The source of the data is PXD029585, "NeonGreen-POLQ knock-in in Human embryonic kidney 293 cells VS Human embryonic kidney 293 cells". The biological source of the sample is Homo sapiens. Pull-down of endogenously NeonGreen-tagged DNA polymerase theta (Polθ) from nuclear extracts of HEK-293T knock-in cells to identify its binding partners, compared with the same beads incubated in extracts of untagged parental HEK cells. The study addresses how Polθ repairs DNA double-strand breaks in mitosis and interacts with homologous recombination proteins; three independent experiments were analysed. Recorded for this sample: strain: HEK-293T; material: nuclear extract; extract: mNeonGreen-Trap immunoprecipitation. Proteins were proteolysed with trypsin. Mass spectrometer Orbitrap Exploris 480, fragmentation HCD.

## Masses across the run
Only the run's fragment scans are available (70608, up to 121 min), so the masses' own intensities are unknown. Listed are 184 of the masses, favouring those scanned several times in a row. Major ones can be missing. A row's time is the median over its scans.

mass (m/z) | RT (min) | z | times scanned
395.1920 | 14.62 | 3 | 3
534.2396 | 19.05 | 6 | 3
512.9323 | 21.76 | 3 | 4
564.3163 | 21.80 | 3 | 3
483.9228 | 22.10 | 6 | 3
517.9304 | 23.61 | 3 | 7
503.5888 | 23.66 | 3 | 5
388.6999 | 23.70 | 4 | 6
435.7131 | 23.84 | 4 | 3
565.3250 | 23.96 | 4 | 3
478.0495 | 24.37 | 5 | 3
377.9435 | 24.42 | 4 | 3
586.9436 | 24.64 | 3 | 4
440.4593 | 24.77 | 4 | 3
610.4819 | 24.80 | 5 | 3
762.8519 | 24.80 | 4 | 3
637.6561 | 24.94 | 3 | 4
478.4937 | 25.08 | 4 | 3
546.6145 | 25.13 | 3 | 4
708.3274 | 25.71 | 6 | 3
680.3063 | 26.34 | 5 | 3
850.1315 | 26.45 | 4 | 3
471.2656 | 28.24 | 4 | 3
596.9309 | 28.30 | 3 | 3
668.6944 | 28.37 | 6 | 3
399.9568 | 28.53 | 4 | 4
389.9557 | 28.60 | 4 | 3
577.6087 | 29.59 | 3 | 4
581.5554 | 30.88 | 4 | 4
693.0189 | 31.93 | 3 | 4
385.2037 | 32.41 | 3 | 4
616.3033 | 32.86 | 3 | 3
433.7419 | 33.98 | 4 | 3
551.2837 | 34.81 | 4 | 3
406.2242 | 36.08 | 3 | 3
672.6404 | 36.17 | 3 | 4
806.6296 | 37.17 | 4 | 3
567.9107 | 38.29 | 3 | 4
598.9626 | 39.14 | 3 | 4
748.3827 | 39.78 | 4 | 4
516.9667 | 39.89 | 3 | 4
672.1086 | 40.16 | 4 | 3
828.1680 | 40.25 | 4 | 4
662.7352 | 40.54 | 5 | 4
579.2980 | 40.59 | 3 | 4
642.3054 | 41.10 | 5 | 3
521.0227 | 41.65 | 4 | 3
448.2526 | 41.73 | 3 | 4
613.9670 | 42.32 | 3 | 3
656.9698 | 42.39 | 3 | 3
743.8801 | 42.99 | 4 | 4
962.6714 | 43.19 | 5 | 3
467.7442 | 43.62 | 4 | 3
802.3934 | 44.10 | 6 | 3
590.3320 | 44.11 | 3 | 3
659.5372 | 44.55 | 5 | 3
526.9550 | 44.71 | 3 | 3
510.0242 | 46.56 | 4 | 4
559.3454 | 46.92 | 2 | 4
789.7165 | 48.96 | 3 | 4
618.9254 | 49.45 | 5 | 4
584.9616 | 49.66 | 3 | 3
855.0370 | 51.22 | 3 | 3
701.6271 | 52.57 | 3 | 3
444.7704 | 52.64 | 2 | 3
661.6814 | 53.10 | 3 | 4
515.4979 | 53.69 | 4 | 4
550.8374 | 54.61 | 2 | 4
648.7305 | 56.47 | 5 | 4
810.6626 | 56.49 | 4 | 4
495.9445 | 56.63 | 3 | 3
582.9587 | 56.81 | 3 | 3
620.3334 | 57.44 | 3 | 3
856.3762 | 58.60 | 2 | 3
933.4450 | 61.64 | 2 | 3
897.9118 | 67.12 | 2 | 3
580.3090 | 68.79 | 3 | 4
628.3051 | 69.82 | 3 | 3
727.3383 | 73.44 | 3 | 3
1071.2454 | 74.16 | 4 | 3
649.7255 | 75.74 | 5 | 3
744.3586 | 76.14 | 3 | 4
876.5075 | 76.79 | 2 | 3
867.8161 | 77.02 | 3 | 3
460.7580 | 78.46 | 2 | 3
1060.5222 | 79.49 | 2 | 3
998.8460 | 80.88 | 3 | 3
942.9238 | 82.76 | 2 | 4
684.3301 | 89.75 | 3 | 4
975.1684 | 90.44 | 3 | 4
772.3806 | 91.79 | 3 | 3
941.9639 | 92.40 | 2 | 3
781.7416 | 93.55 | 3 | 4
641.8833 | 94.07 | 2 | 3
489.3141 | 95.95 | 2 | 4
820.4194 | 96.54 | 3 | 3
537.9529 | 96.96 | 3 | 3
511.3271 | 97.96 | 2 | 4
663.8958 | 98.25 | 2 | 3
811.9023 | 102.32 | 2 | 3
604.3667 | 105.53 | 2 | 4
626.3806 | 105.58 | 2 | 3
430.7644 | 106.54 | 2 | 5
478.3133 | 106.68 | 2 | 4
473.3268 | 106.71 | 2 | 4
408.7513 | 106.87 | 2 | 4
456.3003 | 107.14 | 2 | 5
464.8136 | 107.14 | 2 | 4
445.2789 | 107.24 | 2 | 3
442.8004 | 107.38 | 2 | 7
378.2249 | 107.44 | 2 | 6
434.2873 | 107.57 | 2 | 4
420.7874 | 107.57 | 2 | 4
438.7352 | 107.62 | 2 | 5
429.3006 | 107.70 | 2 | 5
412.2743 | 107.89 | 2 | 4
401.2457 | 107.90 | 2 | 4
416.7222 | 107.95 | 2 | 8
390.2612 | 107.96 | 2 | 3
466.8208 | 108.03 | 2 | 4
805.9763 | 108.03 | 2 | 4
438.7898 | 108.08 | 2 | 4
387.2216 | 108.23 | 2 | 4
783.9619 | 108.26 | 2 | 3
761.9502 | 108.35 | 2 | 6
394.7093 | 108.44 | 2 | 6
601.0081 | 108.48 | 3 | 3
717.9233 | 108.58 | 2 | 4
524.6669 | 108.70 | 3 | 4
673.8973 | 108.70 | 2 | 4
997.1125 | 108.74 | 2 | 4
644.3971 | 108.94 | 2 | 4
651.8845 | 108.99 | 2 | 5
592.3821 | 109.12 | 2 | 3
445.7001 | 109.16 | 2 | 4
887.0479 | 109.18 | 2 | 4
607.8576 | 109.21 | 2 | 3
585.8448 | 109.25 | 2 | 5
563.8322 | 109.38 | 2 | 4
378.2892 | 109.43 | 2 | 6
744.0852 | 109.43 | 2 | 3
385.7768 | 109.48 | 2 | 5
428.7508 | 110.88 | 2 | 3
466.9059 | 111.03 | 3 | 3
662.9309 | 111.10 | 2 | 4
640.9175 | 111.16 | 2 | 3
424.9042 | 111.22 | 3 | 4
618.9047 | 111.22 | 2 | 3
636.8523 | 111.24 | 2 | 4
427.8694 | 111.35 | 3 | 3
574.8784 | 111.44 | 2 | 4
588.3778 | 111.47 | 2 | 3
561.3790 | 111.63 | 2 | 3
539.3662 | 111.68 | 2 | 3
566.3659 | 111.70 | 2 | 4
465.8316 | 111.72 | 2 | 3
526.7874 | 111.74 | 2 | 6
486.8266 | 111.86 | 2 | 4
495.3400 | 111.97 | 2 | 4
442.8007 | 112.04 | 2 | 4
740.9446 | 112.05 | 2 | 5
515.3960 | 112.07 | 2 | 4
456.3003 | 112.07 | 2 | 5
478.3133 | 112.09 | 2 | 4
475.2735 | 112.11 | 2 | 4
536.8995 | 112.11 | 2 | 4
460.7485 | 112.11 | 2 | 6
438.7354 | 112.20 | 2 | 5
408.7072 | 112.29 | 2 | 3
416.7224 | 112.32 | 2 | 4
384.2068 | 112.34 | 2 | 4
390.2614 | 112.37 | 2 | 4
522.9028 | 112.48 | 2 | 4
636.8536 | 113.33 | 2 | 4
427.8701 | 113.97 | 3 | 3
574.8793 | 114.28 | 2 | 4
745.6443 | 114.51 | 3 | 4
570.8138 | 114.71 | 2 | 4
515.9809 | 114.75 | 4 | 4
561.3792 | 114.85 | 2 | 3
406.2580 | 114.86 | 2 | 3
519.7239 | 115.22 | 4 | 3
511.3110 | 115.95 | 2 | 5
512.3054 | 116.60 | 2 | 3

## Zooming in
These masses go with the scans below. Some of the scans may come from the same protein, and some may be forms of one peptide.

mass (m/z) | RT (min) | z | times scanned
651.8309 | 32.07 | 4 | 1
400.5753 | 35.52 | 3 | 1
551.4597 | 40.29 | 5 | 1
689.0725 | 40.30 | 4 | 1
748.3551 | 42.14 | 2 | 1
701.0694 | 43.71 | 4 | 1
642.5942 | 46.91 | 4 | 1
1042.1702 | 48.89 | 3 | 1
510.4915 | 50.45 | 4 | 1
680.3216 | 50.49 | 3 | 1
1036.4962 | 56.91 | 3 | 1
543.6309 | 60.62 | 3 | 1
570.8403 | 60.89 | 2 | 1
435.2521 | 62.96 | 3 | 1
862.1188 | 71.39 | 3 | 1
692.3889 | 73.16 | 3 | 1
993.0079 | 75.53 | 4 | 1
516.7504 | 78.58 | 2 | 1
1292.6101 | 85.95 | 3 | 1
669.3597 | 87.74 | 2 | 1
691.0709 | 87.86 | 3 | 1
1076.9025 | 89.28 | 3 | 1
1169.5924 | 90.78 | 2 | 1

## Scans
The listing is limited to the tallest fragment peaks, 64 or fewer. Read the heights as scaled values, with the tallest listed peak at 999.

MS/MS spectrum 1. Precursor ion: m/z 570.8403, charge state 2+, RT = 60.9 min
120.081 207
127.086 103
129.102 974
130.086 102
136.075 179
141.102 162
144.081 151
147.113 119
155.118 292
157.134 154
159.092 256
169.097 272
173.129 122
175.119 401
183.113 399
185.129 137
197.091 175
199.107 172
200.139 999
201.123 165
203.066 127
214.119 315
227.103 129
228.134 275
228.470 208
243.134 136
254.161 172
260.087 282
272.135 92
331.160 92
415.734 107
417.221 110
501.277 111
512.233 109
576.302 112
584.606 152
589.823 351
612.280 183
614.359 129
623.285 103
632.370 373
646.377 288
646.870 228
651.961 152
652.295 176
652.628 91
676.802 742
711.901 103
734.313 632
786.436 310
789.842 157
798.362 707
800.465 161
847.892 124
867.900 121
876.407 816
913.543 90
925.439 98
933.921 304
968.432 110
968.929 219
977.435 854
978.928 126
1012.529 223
Peak identities: y1 +R (175.119); y5 (501.277); y6 +L (614.359); y8 +SV (800.465); y9 +L (913.543); b2 +IN (228.134); a2 (200.139)
ID: INLSVLGPATR
Match confidence: 90%
Protein: Probable ATP-dependent RNA helicase DHX34 (DHX34, Q14147)

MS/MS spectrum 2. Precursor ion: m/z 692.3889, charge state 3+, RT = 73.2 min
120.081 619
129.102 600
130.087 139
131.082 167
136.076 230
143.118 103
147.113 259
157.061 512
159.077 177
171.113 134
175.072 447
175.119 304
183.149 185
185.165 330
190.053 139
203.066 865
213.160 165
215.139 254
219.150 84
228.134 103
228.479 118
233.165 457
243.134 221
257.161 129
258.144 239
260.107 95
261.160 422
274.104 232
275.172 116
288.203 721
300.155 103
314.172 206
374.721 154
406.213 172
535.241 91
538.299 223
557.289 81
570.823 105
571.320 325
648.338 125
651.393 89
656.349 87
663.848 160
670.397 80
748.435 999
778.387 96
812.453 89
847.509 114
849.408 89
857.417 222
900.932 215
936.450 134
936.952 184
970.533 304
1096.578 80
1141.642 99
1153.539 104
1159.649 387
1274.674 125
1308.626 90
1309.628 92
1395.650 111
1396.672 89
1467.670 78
Peak identities: y1 +R (175.119); y2 +L (288.203); y4 +YS (538.299); y6 +PI (748.435); y6++ (374.721); y7 +V (847.509); y10 +PSQ (1159.649); y11 +D (1274.674); b2 +IF (261.160); y10-H2O (1141.642); y10-H2O++ (571.320); a2 (233.165); internal-VAE (300.155); internal-AEL (314.172); imm(F) (120.081); imm(Y) (136.076)
ID: IFVAELKDPSQVPIYSLR
Match confidence: 99%
Protein: 3'-5' exoribonuclease HELZ2 (HELZ2, Q9BYK8)

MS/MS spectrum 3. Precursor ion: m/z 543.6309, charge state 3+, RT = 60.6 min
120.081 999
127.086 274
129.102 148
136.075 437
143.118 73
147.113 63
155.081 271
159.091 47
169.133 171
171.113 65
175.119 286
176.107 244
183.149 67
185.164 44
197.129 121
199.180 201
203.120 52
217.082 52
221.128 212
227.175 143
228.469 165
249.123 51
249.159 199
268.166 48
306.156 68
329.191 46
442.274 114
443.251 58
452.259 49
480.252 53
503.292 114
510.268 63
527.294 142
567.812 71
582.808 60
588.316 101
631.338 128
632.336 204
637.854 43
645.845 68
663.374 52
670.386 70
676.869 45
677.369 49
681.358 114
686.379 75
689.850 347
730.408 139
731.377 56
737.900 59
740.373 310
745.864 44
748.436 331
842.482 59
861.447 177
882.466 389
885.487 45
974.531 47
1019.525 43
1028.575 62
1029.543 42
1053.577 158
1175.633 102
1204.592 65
Peak identities: y1 +R (175.119); y3 +PG (329.191); y4 +L (442.274); y6 +LD (670.386); y8 +PD (882.466); y9 +H (1019.525); y9++ (510.268); y12++ +TGL (645.845); y13++ +A (681.358); y14++ +L (737.900); b2 +GP (155.081); b3 +L (268.166); b10++ (480.252); a2 (127.086)
ID: GPLATGLHPDLDLPGR
Match confidence: 99%
Protein: Zinc finger protein GLIS1 (GLIS1, Q8NBF1)

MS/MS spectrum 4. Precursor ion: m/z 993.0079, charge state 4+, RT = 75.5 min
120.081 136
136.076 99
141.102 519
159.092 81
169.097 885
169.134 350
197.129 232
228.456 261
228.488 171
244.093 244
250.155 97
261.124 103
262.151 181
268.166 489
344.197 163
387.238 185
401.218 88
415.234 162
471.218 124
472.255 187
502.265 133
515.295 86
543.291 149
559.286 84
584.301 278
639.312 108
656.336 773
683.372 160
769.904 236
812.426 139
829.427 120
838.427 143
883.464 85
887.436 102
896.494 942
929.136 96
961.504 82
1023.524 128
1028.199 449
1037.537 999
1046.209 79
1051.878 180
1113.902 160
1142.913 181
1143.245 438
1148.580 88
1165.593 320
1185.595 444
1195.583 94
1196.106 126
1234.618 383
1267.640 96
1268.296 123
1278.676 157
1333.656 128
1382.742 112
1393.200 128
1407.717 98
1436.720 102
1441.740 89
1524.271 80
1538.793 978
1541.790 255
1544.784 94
Peak identities: nothing assigned
ID: no peptide assigned

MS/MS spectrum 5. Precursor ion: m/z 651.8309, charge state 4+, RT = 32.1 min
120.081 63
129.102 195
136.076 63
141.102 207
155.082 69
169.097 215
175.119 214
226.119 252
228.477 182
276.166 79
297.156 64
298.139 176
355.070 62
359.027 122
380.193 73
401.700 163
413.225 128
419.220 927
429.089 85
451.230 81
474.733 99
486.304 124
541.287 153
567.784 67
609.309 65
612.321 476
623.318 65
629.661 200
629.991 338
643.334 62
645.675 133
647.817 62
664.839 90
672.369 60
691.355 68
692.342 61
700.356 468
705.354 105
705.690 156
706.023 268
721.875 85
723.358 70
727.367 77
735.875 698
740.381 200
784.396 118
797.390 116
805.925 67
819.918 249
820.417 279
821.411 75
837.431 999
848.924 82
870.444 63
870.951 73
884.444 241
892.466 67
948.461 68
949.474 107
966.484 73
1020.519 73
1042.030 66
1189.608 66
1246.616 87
Peak identities: y1 +R (175.119); y2 +T (276.166); y3 +H (413.225); y4 +Q (541.287); y5 +A (612.321); y6 +Q (740.381); y7 +P (837.431); y7++ (419.220); y8 +E (966.484); y10++ +PA (567.784); y21++ (1042.030); b2 +AP (169.097); b3 +G (226.119); b5 +PQ (451.230); b15++ (664.839); b16++ +A (700.356); b17++ +A (735.875); b18++ +P (784.396); b19++ +A (819.918); b20++ +E (884.444); y6-NH3 (723.358); y8-H2O (948.461); y8-H2O++ (474.733); b16-H2O++ (691.355); b17-NH3++ (727.367); a2 (141.102); internal-PG (155.082); internal-PQA (297.156); internal-PAE (298.139); internal-PGPQ (380.193); b19++ M+1 (820.417)
ID: APGPQAGPGPGVRDAAAPAEPQAQHTR
Match confidence: 99%
Protein: Wolframin (WFS1, O76024)

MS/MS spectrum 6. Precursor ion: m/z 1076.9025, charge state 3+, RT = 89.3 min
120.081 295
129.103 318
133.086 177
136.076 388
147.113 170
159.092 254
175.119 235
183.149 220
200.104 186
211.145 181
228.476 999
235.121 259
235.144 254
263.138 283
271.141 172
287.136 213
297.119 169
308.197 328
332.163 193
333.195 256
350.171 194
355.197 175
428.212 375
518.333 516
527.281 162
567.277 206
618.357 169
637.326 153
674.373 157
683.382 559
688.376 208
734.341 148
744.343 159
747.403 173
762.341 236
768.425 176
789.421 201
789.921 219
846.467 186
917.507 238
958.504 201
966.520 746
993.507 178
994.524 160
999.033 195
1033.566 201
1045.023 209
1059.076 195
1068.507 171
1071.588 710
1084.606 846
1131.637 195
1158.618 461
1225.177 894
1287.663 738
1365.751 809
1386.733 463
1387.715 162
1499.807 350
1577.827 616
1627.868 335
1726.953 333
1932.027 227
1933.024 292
Peak identities: y1 +K (147.113); y2 +W (333.195); y5 +TAL (618.357); y6 +E (747.403); y7 +V (846.467); y8 +A (917.507); y10 +TL (1131.637); y12 +PH (1365.751); y12++ (683.382); y14 +PD (1577.827); y14++ (789.421); y18 (1932.027); y18++ (966.520); y20++ +PL (1071.588); y23++ +PPL (1225.177); b2 +VY (263.138); b3 +S (350.171); y1-H2O (129.103); y12-H2O++ (674.373); b3-H2O (332.163); b8-H2O (762.341); a2 (235.144); internal-PL-CO (183.149); internal-AQ (200.104); internal-PL (211.145); internal-PH (235.121); internal-SAQ (287.136); internal-PPL (308.197); internal-PGTV (355.197); internal-PPLPL (518.333); internal-PGTVPD (567.277); imm(Y) (136.076); imm(W) (159.092); y14++ M+1 (789.921); y18 M+1 (1933.024)
ID: VYSAQGSSPPLPLPGTVPDPHTLAVETALWK
Match confidence: 90%
Protein: 3'-5' exoribonuclease HELZ2 (HELZ2, Q9BYK8)

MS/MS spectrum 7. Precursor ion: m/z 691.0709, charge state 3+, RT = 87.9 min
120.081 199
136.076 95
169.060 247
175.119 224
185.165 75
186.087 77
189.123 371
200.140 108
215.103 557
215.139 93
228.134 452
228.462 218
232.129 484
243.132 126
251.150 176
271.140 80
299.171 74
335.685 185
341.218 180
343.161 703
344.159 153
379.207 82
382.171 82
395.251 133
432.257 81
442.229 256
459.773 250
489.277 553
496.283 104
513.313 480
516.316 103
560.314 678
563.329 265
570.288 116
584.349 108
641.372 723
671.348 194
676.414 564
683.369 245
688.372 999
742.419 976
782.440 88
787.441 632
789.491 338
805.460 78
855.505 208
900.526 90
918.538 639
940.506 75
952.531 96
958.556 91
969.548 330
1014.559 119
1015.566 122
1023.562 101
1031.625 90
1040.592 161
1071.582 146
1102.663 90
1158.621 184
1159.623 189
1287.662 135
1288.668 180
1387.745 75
Peak identities: y4 (513.313); y5 +A (584.349); y6 +G (641.372); y7 +T (742.419); y8 +L (855.505); y9 +N (969.548); y10 +A (1040.592); b2 +LH (251.150); b4 +GA (379.207); b6 +LA (563.329); b7 +L (676.414); b8 +I (789.491); b8++ (395.251); b9 +E (918.538); b9++ (459.773); b10 +L (1031.625); b10++ (516.316); b11 +A (1102.663); y4-NH3 (496.283); y10-NH3 (1023.562); b9-H2O (900.526); internal-LAN (299.171)
ID: LHGALALIELANLTGAPLRQ
Match confidence: 99%
Protein: Zinc finger protein 367 (ZNF367, Q7RTV3)

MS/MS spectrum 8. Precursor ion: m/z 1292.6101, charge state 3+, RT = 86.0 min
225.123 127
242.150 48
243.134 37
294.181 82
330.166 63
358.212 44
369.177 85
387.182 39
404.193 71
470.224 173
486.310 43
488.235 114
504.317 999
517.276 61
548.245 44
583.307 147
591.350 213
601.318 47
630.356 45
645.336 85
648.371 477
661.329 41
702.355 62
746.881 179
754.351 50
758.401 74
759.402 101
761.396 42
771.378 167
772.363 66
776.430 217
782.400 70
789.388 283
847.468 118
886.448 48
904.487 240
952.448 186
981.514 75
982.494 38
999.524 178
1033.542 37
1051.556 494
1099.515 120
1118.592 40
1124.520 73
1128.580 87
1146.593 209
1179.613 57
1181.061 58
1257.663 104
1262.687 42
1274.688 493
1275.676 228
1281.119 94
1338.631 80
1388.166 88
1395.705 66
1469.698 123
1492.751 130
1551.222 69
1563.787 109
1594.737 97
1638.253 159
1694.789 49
Peak identities: y9 (952.448); y10 +F (1099.515); y13 +PAK (1395.705); y14 +P (1492.751); y14++ (746.881); y15 +A (1563.787); y15++ (782.400); y21++ (1124.520); y22++ +I (1181.061); y24++ +SI (1281.119); y25++ +D (1338.631); y26++ +V (1388.166); y27++ +Y (1469.698); y28++ +Y (1551.222); y29++ +S (1594.737); y30++ +S (1638.253); y31++ +L (1694.789); b2 +(ac)-SI (243.134); b3 +S (330.166); b4 +G (387.182); b5 +T (488.235); b6 +L (601.318); b2-H2O (225.123); b4-H2O (369.177); b5-H2O (470.224); b6-H2O (583.307)
ID: (ac)-SISGTLSSYYVDSIISHESEDAPPAKFPSGQYASSR
Match confidence: 99%
Protein: Homeobox protein Hox-B9 (HOXB9, P17482)

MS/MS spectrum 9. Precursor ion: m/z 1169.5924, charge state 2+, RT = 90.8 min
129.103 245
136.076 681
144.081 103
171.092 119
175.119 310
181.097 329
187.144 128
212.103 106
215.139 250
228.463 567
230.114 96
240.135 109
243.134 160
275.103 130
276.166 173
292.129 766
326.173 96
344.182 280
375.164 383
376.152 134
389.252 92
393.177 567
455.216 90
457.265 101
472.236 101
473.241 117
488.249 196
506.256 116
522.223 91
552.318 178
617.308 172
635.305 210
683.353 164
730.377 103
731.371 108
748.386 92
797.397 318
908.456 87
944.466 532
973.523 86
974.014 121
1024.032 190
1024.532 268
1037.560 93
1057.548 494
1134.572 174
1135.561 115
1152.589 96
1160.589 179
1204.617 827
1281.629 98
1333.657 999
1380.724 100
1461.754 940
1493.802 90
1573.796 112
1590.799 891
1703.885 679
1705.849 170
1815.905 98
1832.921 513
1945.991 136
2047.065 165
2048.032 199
Peak identities: y1 +R (175.119); y2 +T (276.166); y3 +L (389.252); y4 +Y (552.318); y5 +M (683.353); y6 +N (797.397); y7 +F (944.466); y8 +L (1057.548); y9 +F (1204.617); y10 +E (1333.657); y11 +K (1461.754); y12 +E (1590.799); y13 +L (1703.885); y14 +E (1832.921); y15 +L (1945.991); y16 +T (2047.065); y16++ (1024.032); b2 +YQ (292.129); b3 +T (393.177); b4 +L (506.256); b5 +E (635.305); b6 +L (748.386); b9 +EKE (1134.572); b10 +F (1281.629); y14-NH3 (1815.905); y14-NH3++ (908.456); b2-NH3 (275.103); b3-H2O (375.164); b3-NH3 (376.152); b4-H2O (488.249); b6-H2O (730.377); parent-H2O++ (1160.589); internal-TL-CO (187.144); internal-QT-H2O (212.103); internal-TL (215.139); internal-QT (230.114); internal-LE (243.134); internal-TLE-H2O (326.173); internal-TLE (344.182); internal-TLEL (457.265); internal-QTLE (472.236); imm(Y) (136.076); y16++ M+1 (1024.532)
ID: YQTLELEKEFLFNMYLTR
Match confidence: 99%
Protein: Homeobox protein Hox-B9 (HOXB9, P17482) (or a close relative)

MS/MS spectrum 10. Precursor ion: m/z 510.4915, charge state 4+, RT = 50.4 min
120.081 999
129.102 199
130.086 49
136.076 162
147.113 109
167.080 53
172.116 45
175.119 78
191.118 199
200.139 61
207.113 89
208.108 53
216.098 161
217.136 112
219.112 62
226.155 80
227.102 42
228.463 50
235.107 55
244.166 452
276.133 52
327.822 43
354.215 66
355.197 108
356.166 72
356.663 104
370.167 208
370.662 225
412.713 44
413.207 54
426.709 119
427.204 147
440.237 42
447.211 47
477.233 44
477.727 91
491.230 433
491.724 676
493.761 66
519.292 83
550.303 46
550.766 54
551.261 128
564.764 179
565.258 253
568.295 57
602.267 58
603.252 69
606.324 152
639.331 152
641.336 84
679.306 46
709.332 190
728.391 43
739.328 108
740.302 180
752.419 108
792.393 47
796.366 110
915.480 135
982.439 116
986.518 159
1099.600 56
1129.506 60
Peak identities: y1 +K (147.113); y2 +P (244.166); y4 +FQ (519.292); y5 +S (606.324); y6 +C (709.332); y7 +S (796.366); y8++ +P (447.211); y1-H2O (129.102); y1-NH3 (130.086); y2-H2O (226.155); y3-H2O (354.215); y3-NH3 (355.197); b2-H2O (208.108); b6-H2O (602.267); b6-NH3 (603.252); b7-H2O (739.328); b7-H2O++ (370.167); b7-NH3++ (370.662); b8-H2O++ (426.709); b8-NH3++ (427.204); b9-NH3 (982.439); b9-NH3++ (491.724); b10-NH3 (1129.506); b10-H2O++ (564.764); b10-NH3++ (565.258); internal-SF-CO (207.113); internal-SF (235.107); internal-FQ (276.133); imm(F) (120.081)
ID: QPGHAEHLEFPSCSFQPK
Match confidence: 90%
Protein: Homeobox protein Hox-B9 (HOXB9, P17482)

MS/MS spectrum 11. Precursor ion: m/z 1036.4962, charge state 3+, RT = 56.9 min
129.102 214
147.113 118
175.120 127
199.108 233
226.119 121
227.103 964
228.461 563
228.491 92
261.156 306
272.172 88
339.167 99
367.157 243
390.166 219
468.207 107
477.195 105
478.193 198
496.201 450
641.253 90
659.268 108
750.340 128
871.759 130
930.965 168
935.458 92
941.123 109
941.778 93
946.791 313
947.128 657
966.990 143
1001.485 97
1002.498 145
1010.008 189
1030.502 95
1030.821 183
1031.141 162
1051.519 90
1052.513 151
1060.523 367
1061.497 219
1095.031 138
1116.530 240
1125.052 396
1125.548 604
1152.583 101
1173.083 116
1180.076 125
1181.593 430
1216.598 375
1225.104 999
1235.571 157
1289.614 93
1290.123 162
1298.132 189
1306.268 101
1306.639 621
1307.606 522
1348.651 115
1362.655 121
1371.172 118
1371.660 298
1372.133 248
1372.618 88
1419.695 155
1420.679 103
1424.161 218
Peak identities: y1 +K (147.113); y2 +N (261.156); y7 (750.340); y11 (1235.571); y12 +L (1348.651); y17++ (930.965); y19++ +SA (1010.008); y20++ +T (1060.523); y21++ +E (1125.052); y22++ +L (1181.593); y23++ +S (1225.104); y24++ +Y (1306.639); y25++ +E (1371.172); y26++ +P (1419.695); y26+++ (946.791); b4 (367.157); b5 +E (496.201); b6 +Y (659.268); b27++ (1424.161); y1-H2O (129.102); y19-NH3++ (1001.485); y20-H2O++ (1051.519); y21-NH3++ (1116.530); y22-NH3++ (1173.083); y23-NH3++ (1216.598); y24-NH3++ (1298.132); y25-NH3++ (1362.655); b5-H2O (478.193); b6-H2O (641.253); a4 (339.167); a5 (468.207); parent-H2O+++ (1030.502); parent-NH3+++ (1030.821); internal-TP (199.108); internal-PE (227.103); internal-PEY (390.166); internal-PEYS (477.195); y26+++ M+1 (947.128); y21++ M+1 (1125.548)
ID: (pyro)-QGTPEYSLETSAGREAVLSNQRPGYGDNK
Match confidence: 99%
Protein: Homeobox protein Hox-B9 (HOXB9, P17482)

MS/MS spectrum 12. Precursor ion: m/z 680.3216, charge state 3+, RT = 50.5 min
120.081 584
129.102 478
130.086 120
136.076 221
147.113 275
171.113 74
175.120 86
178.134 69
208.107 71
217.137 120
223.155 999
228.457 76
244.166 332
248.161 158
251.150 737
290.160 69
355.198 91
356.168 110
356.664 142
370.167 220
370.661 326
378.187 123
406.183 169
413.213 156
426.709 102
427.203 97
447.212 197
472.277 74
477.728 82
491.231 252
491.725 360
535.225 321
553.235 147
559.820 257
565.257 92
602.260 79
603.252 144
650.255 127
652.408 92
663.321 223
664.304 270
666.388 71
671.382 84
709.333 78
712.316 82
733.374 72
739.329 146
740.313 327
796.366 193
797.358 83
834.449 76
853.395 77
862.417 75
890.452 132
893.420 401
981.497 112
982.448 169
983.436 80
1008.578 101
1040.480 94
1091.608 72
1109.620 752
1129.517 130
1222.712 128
Same neutral mass as scan 10, at another charge and at about the same time. The peaks in common include that scan's y1, y2, y6, y7 and y8++.
Peak identities: y1 +K (147.113); y2 +P (244.166); y6 (709.333); y7 +S (796.366); y8 +P (893.420); y8++ (447.212); y9 +F (1040.480); b5 (491.231); y1-H2O (129.102); y1-NH3 (130.086); y3-NH3 (355.198); b2-H2O (208.107); b6-H2O (602.260); b6-NH3 (603.252); b7-H2O (739.329); b7-NH3 (740.313); b7-H2O++ (370.167); b7-NH3++ (370.661); b8-NH3 (853.395); b8-H2O++ (426.709); b8-NH3++ (427.203); b9-NH3 (982.448); b9-NH3++ (491.725); b10-NH3 (1129.517); b10-NH3++ (565.257); internal-HL-CO (223.155); internal-HL (251.150); internal-PSCSFQ (650.255); imm(F) (120.081)
ID: QPGHAEHLEFPSCSFQPK
Match confidence: 90%
Protein: Homeobox protein Hox-B9 (HOXB9, P17482)

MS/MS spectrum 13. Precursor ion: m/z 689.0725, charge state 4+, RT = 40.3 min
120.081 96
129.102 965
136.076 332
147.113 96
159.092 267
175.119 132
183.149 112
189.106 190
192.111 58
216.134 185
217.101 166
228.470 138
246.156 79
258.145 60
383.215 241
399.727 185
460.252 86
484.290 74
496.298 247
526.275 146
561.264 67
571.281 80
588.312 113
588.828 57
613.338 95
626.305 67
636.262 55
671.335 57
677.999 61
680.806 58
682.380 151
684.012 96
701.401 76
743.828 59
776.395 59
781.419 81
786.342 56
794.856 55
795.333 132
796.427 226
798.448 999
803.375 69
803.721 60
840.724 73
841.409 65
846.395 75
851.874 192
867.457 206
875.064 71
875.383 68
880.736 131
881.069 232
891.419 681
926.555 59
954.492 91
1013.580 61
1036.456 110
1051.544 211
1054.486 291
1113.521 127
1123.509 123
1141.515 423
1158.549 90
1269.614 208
Peak identities: y1 +R (175.119); y2 +A (246.156); y3 +H (383.215); y3++ (192.111); y4 +L (496.298); y5 +W (682.380); y6 +N (796.427); y7 +A (867.457); y8 +S (954.492); y9 +P (1051.544); y9++ (526.275); y21+++ (803.375); y22+++ +E (846.395); y23+++ +C (880.736); b2 +IC (217.101); b14++ (794.856); b15++ +N (851.874); b19++ (1036.456); b14-NH3++ (786.342); a2 (189.106); imm(W) (159.092); y23+++ M+1 (881.069)
ID: ICEGSEDKERPDQTNPSANWLHAR
Match confidence: 99%
Protein: Homeobox protein Hox-B9 (HOXB9, P17482)
Further peaks fit a co-eluting peptide: VRIDEYDYSKPIQGQQK (3+), giving y1 (147.113); y4 (460.252); b4 (484.290); y5 (588.312); b6 (776.395); y7 (798.448); b7 (891.419); y9 (1013.580); b8 (1054.486); b9 (1141.515); b10 (1269.614)

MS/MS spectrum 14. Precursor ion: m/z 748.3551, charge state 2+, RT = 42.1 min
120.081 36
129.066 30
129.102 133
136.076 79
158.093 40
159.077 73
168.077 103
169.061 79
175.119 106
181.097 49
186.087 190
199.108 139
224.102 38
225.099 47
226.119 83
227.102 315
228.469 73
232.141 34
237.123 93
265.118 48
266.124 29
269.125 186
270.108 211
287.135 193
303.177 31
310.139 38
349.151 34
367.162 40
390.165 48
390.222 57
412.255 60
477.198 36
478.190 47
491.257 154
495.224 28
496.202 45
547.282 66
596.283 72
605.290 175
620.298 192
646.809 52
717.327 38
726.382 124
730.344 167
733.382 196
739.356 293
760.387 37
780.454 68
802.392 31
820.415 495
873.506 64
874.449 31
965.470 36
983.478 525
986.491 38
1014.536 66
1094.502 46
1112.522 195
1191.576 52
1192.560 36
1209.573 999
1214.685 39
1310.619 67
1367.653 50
Peak identities: y1 +R (175.119); y2 +G (232.141); y3 +A (303.177); y5 +TS (491.257); y6 +E (620.298); y7 +L (733.382); y8 +S (820.415); y9 +Y (983.478); y10 +E (1112.522); y11 +P (1209.573); y11++ (605.290); y12 +T (1310.619); y13 +G (1367.653); b2 +QG (186.087); b3 +T (287.135); y9-H2O (965.470); y10-H2O (1094.502); y11-H2O++ (596.283); y12-H2O++ (646.809); b2-H2O (168.077); b2-NH3 (169.061); b3-H2O (269.125); b3-NH3 (270.108); b4-NH3 (367.162); b5-H2O (495.224); b5-NH3 (496.202); a2 (158.093); parent-H2O++ (739.356); internal-AG (129.066); internal-GT (159.077); internal-TP-H2O (181.097); internal-TP (199.108); internal-PE (227.102); internal-PEY (390.165); internal-PEYS (477.198); imm(Y) (136.076)
ID: QGTPEYSLETSAGR
Match confidence: 99%
Protein: Homeobox protein Hox-B9 (HOXB9, P17482)

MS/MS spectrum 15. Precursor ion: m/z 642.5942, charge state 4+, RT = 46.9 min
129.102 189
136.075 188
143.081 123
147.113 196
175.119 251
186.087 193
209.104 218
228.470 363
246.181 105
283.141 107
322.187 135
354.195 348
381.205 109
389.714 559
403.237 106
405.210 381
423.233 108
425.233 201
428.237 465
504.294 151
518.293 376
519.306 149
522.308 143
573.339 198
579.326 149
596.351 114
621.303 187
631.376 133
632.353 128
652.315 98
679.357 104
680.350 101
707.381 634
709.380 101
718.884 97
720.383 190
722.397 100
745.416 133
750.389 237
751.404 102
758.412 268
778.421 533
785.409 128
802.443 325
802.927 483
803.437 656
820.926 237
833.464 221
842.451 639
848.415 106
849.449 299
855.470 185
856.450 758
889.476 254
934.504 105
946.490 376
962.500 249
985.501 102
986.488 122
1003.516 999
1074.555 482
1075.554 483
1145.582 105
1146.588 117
Peak identities: y1 +K (147.113); y2 +V (246.181); y6 (573.339); y8 +GQ (758.412); y9 +P (855.470); y9++ (428.237); y15++ (718.884); y17++ +PA (802.927); b5 (720.383); b6 +L (833.464); b7 +E (962.500); b13++ (785.409); b14++ +A (820.926); b15++ +A (856.450); y1-H2O (129.102); internal-PGQ (283.141); imm(Y) (136.075)
ID: YLRTWLEPAPRGEAAPGQGQAAVK via the M+1 peak
Match confidence: 90%
Protein: Homeobox protein Hox-B9 (HOXB9, P17482)

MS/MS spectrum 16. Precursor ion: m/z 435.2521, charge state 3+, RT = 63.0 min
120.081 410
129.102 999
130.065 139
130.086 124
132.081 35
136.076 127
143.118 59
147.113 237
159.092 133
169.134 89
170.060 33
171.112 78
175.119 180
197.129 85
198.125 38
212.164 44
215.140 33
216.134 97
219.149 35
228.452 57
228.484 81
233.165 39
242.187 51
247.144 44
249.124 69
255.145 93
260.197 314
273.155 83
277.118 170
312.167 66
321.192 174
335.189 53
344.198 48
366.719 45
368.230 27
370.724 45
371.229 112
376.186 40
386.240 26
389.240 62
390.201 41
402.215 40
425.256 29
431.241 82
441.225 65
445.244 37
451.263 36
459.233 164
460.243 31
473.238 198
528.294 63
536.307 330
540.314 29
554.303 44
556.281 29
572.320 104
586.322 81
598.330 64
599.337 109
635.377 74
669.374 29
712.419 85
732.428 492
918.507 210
Peak identities: y1 +K (147.113); y2 +L (260.197); y3 +E (389.240); y4 +F (536.307); y5 +V (635.377); y6 +P (732.428); y6++ (366.719); y7 +W (918.507); b2 +LG (171.112); b4 +SK (386.240); b5 +W (572.320); b6 +P (669.374); b6++ (335.189); y1-H2O (129.102); y1-NH3 (130.086); y2-H2O (242.187); y3-H2O (371.229); b4-H2O (368.230); b5-H2O (554.303); a2 (143.118); internal-PV-CO (169.134); internal-PV (197.129); internal-SK-H2O (198.125); internal-SK (216.134); internal-VF-CO (219.149); internal-VF (247.144); internal-FE-CO (249.124); internal-GSK-H2O (255.145); internal-GSK (273.155); internal-FE (277.118); internal-PVF (344.198); internal-VFE (376.186); internal-FEL (390.201); internal-SKW (402.215); internal-GSKW (459.233); internal-PVFE (473.238); internal-PVFEL (586.322); imm(F) (120.081); imm(W) (159.092)
ID: LGSKWPVFELK
Match confidence: 99%
Protein: Wolframin (WFS1, O76024)

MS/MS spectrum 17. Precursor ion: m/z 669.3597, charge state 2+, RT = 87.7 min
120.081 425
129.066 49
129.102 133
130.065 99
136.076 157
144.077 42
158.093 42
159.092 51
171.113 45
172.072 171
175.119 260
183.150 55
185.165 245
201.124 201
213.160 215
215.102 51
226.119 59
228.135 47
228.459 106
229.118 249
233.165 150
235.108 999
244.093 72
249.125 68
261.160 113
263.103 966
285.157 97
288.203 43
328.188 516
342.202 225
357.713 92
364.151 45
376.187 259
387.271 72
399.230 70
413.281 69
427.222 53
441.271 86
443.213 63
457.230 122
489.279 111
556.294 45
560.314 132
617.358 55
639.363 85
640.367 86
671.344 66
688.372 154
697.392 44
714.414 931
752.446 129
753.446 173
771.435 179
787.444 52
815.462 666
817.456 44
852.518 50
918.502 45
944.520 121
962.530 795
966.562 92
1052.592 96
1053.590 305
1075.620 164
Peak identities: y1 +R (175.119); y2 +L (288.203); y3 +V (387.271); y5 +TE (617.358); y6 +P (714.414); y6++ (357.713); y7 +T (815.462); y8 +F (962.530); y9 +L (1075.620); b2 +DF (263.103); b3 +L (376.187); y1-NH3 (158.093); y6-NH3 (697.392); y7-H2O++ (399.230); y8-H2O (944.520); a2 (235.108); internal-VL-CO (185.165); internal-EV-CO (201.124); internal-VL (213.160); internal-EV (229.118); internal-FL-CO (233.165); internal-FT (249.125); internal-FL (261.160); internal-EVL (342.202); internal-PTEV (427.222); imm(F) (120.081)
ID: DFLFTPTEVLR
Match confidence: 99%
Protein: Probable ATP-dependent RNA helicase DHX34 (DHX34, Q14147)
Further peaks fit a co-eluting peptide: NGLSNVLFFGLR (2+), giving b2 (172.072); b3 (285.157); y5 (639.363); y6 (752.446); y9 (1052.592)

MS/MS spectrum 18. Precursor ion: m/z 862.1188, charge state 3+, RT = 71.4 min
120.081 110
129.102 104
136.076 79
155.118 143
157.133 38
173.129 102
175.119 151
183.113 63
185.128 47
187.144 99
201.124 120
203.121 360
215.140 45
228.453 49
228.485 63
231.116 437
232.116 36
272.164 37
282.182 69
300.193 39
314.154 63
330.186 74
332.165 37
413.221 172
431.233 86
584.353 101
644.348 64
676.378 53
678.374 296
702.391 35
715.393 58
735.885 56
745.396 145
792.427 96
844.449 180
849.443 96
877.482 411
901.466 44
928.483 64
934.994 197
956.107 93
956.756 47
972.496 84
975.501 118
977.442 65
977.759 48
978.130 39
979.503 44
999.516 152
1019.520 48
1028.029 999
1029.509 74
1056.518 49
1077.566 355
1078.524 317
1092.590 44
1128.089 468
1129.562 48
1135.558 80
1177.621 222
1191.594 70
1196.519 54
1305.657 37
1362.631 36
Peak identities: y1 +R (175.119); y6 (702.391); y8 +PE (928.483); y12++ (678.374); y13++ +D (735.885); y14++ +L (792.427); y16++ +GL (877.482); y17++ +D (934.994); y18++ +E (999.516); y19++ +G (1028.029); y20++ +V (1077.566); y21++ +T (1128.089); y22++ +V (1177.621); b2 +VM (231.116); b3 +V (330.186); b4 +T (431.233); y19-NH3++ (1019.520); b4-H2O (413.221); a2 (203.121); internal-VT-CO (173.129); internal-VT-H2O (183.113); internal-VT (201.124); internal-VTV-H2O (282.182); internal-VTV (300.193); internal-MVT-H2O (314.154); internal-MVT (332.165)
ID: VMVTVGEDGLLDTVARPESLQQAR
Match confidence: 99%
Protein: 3'-5' exoribonuclease HELZ2 (HELZ2, Q9BYK8)

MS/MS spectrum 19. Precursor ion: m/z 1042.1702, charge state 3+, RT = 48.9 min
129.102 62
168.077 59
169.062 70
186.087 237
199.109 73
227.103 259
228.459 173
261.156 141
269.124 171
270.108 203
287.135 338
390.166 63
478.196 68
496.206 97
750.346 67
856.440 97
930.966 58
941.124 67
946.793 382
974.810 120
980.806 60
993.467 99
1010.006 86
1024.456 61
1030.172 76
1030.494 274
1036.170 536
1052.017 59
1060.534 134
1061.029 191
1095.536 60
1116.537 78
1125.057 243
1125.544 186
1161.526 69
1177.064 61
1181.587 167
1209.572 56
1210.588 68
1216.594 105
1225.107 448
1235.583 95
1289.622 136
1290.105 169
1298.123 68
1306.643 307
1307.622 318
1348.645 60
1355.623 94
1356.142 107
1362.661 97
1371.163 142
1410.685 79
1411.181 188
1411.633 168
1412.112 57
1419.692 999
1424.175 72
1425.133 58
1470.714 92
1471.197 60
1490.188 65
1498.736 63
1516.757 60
Compared with scan 11, this peptide measures about 17.02 Da heavier. Shared peaks include scan 11's y20++, y21++, y22++, y23++, y24++, y25++, y26++ and y26+++.
Peak identities: y2 +NK (261.156); y7 (750.346); y11 (1235.583); y12 +L (1348.645); y17++ (930.966); y19++ +SA (1010.006); y20++ +T (1060.534); y21++ +E (1125.057); y22++ +L (1181.587); y23++ +S (1225.107); y24++ +Y (1306.643); y25++ +E (1371.163); y26++ +P (1419.692); y26+++ (946.793); y28++ +GT (1498.736); b2 +QG (186.087); b3 +T (287.135); y1-H2O (129.102); y20-NH3++ (1052.017); y21-NH3++ (1116.537); y23-NH3++ (1216.594); y24-NH3++ (1298.123); y25-NH3++ (1362.661); y26-H2O++ (1410.685); y26-NH3++ (1411.181); y28-NH3++ (1490.188); b2-H2O (168.077); b2-NH3 (169.062); b3-H2O (269.124); b3-NH3 (270.108); b5-NH3 (496.206); b27-NH3++ (1424.175); parent-H2O+++ (1036.170); internal-TP (199.109); internal-PE (227.103); internal-PEY (390.166); y20++ M+1 (1061.029)
ID: QGTPEYSLETSAGREAVLSNQRPGYGDNK
Match confidence: 99%
Protein: Homeobox protein Hox-B9 (HOXB9, P17482)

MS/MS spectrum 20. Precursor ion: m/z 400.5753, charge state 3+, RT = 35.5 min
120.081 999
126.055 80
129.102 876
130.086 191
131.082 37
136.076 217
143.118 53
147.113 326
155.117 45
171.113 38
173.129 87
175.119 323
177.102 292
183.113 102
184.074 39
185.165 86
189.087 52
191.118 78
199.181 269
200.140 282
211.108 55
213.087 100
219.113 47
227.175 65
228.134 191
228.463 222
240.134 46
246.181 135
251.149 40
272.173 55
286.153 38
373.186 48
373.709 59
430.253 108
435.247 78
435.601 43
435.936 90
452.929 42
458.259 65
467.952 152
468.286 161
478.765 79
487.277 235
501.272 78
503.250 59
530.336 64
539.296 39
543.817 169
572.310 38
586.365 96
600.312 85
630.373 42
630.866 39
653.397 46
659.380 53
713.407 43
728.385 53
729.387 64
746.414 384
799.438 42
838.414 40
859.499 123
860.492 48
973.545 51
Peak identities: y1 +K (147.113); y2 +V (246.181); y4 +RQ (530.336); y5 +E (659.380); y6 +S (746.414); y6++ (373.709); y7 +L (859.499); y7++ (430.253); y8 +N (973.545); y8++ (487.277); y9++ +L (543.817); b2 +LL (227.175); y1-H2O (129.102); y1-NH3 (130.086); y6-NH3 (729.387); y8-NH3++ (478.765); a2 (199.181)
ID: LLNLSERQVK
Match confidence: 99%
Protein: Homeobox protein Hox-B9 (HOXB9, P17482)

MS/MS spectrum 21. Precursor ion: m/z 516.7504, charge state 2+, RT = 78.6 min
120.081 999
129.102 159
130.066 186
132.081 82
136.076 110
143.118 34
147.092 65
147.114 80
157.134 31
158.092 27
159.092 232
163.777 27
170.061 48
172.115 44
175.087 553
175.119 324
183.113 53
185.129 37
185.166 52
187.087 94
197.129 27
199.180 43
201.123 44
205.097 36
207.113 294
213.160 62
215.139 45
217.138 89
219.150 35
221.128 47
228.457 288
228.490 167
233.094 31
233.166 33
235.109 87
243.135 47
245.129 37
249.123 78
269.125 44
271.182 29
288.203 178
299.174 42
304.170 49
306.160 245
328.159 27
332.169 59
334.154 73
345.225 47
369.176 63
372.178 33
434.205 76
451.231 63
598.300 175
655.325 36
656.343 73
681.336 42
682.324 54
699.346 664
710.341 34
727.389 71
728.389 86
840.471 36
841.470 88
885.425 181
Peak identities: y1 +R (175.119); y3 +FE (451.231); y4 +F (598.300); y5 +T (699.346); y6 +W (885.425); b2 +FW (334.154); y1-NH3 (158.092); y3-NH3 (434.205); y5-H2O (681.336); y5-NH3 (682.324); a2 (306.160); internal-TF-CO (221.128); internal-TF (249.123); imm(F) (120.081); imm(W) (159.092)
ID: FWTFFER
Match confidence: 99%
Protein: Probable ATP-dependent RNA helicase DHX34 (DHX34, Q14147)

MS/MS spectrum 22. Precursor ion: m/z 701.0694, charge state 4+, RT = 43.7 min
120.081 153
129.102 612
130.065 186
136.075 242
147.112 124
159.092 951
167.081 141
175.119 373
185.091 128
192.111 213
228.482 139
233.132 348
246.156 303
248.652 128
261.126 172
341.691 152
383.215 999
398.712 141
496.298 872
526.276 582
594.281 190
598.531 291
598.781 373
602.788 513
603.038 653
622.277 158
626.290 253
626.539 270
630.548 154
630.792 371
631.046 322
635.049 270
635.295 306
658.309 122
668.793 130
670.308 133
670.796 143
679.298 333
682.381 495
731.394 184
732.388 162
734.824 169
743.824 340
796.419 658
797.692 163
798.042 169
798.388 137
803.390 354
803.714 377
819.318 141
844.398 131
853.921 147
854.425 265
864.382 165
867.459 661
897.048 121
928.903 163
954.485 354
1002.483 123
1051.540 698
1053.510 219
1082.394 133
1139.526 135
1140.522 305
Peak identities: y1 +R (175.119); y2 +A (246.156); y3 +H (383.215); y3++ (192.111); y4 +L (496.298); y4++ (248.652); y5 +W (682.381); y5++ (341.691); y6 +N (796.419); y6++ (398.712); y7 +A (867.459); y8 +S (954.485); y9 +P (1051.540); y9++ (526.276); y21+++ (803.390); y21++++ (602.788); y22++++ +E (635.049); internal-PS-H2O (167.081); internal-PS (185.091); imm(W) (159.092); y21++++ M+1 (603.038); y22++++ M+1 (635.295)
ID: IC(triox)EGSEDKERPDQTNPSANWLHAR
Match confidence: 25%
Protein: Homeobox protein Hox-B9 (HOXB9, P17482), if the peptide is right

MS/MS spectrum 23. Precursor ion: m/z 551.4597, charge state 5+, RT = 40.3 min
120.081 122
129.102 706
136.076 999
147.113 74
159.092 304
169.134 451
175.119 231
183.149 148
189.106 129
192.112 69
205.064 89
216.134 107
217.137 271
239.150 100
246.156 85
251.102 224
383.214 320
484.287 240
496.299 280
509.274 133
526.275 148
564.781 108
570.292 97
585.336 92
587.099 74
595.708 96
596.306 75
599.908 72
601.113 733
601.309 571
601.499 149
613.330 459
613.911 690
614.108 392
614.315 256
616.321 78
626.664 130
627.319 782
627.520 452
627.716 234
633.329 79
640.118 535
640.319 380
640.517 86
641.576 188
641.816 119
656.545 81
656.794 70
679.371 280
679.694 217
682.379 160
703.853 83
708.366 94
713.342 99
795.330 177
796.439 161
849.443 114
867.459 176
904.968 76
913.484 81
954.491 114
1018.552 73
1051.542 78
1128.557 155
Same neutral mass as scan 13, in a different charge state and at about the same time. The peaks in common include scan 13's y3, y3++, y4, y5, y7, y8, y9 and y9++.
Peak identities: y1 +R (175.119); y2 +A (246.156); y3 +H (383.214); y3++ (192.112); y4 +L (496.299); y5 +W (682.379); y7 +AN (867.459); y8 +S (954.491); y9 +P (1051.542); y9++ (526.275); a2 (189.106); imm(W) (159.092)
ID: ICEGSEDKERPDQTNPSANWLHAR
Match confidence: 90%
Protein: Homeobox protein Hox-B9 (HOXB9, P17482)

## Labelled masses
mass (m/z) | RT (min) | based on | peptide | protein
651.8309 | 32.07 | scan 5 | APGPQAGPGPGVRDAAAPAEPQAQHTR | WFS1
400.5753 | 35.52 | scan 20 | LLNLSERQVK | HOXB9
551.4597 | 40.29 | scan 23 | ICEGSEDKERPDQTNPSANWLHAR | HOXB9
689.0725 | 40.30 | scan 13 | ICEGSEDKERPDQTNPSANWLHAR | HOXB9
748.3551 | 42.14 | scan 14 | QGTPEYSLETSAGR | HOXB9
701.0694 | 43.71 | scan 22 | IC(triox)EGSEDKERPDQTNPSANWLHAR (only a guess) | HOXB9, if the peptide is right
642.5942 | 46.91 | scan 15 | YLRTWLEPAPRGEAAPGQGQAAVK via the M+1 peak | HOXB9
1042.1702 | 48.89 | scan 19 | QGTPEYSLETSAGREAVLSNQRPGYGDNK | HOXB9
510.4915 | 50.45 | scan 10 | QPGHAEHLEFPSCSFQPK | HOXB9
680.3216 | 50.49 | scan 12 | QPGHAEHLEFPSCSFQPK | HOXB9
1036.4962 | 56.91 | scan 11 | (pyro)-QGTPEYSLETSAGREAVLSNQRPGYGDNK | HOXB9
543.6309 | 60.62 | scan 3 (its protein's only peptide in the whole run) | GPLATGLHPDLDLPGR | GLIS1 (rests on one peptide)
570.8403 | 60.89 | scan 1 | INLSVLGPATR | DHX34
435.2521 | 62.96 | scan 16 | LGSKWPVFELK | WFS1
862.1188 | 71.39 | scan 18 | VMVTVGEDGLLDTVARPESLQQAR | HELZ2
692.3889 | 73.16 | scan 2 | IFVAELKDPSQVPIYSLR | HELZ2
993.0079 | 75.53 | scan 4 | no label | -
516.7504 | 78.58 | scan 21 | FWTFFER | DHX34
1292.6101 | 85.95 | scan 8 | (ac)-SISGTLSSYYVDSIISHESEDAPPAKFPSGQYASSR | HOXB9
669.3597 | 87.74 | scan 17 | DFLFTPTEVLR | DHX34
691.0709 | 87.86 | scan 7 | LHGALALIELANLTGAPLRQ | ZNF367
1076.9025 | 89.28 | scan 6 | VYSAQGSSPPLPLPGTVPDPHTLAVETALWK | HELZ2
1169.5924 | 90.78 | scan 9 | YQTLELEKEFLFNMYLTR | HOXB9 (or a close relative)

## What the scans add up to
- Scans 1, 17 and 21: 3 peptides of Probable ATP-dependent RNA helicase DHX34 (DHX34, Q14147). These scans cover residues 60-66, 106-116 and 1127-1137 of its 1143 residues.
- Scans 2, 6 and 18: 3 peptides of 3'-5' exoribonuclease HELZ2 (HELZ2, Q9BYK8). These scans cover residues 1332-1355, 1473-1490 and 2046-2076 of its 2896 residues.
- Scans 5 and 16: 2 peptides of Wolframin (WFS1, O76024). These scans cover residues 43-69 and 833-843 of its 890 residues.
- Scans 8, 9, 10, 11, 12, 13, 14, 15, 19, 20 and 23: 8 peptides of Homeobox protein Hox-B9 (HOXB9, P17482). These scans cover residues 2-55, 94-117, 131-183, 195-212 and 221-230 of its 250 residues. 1 of the peptides could also come from a close relative. Scan 22 may belong here too.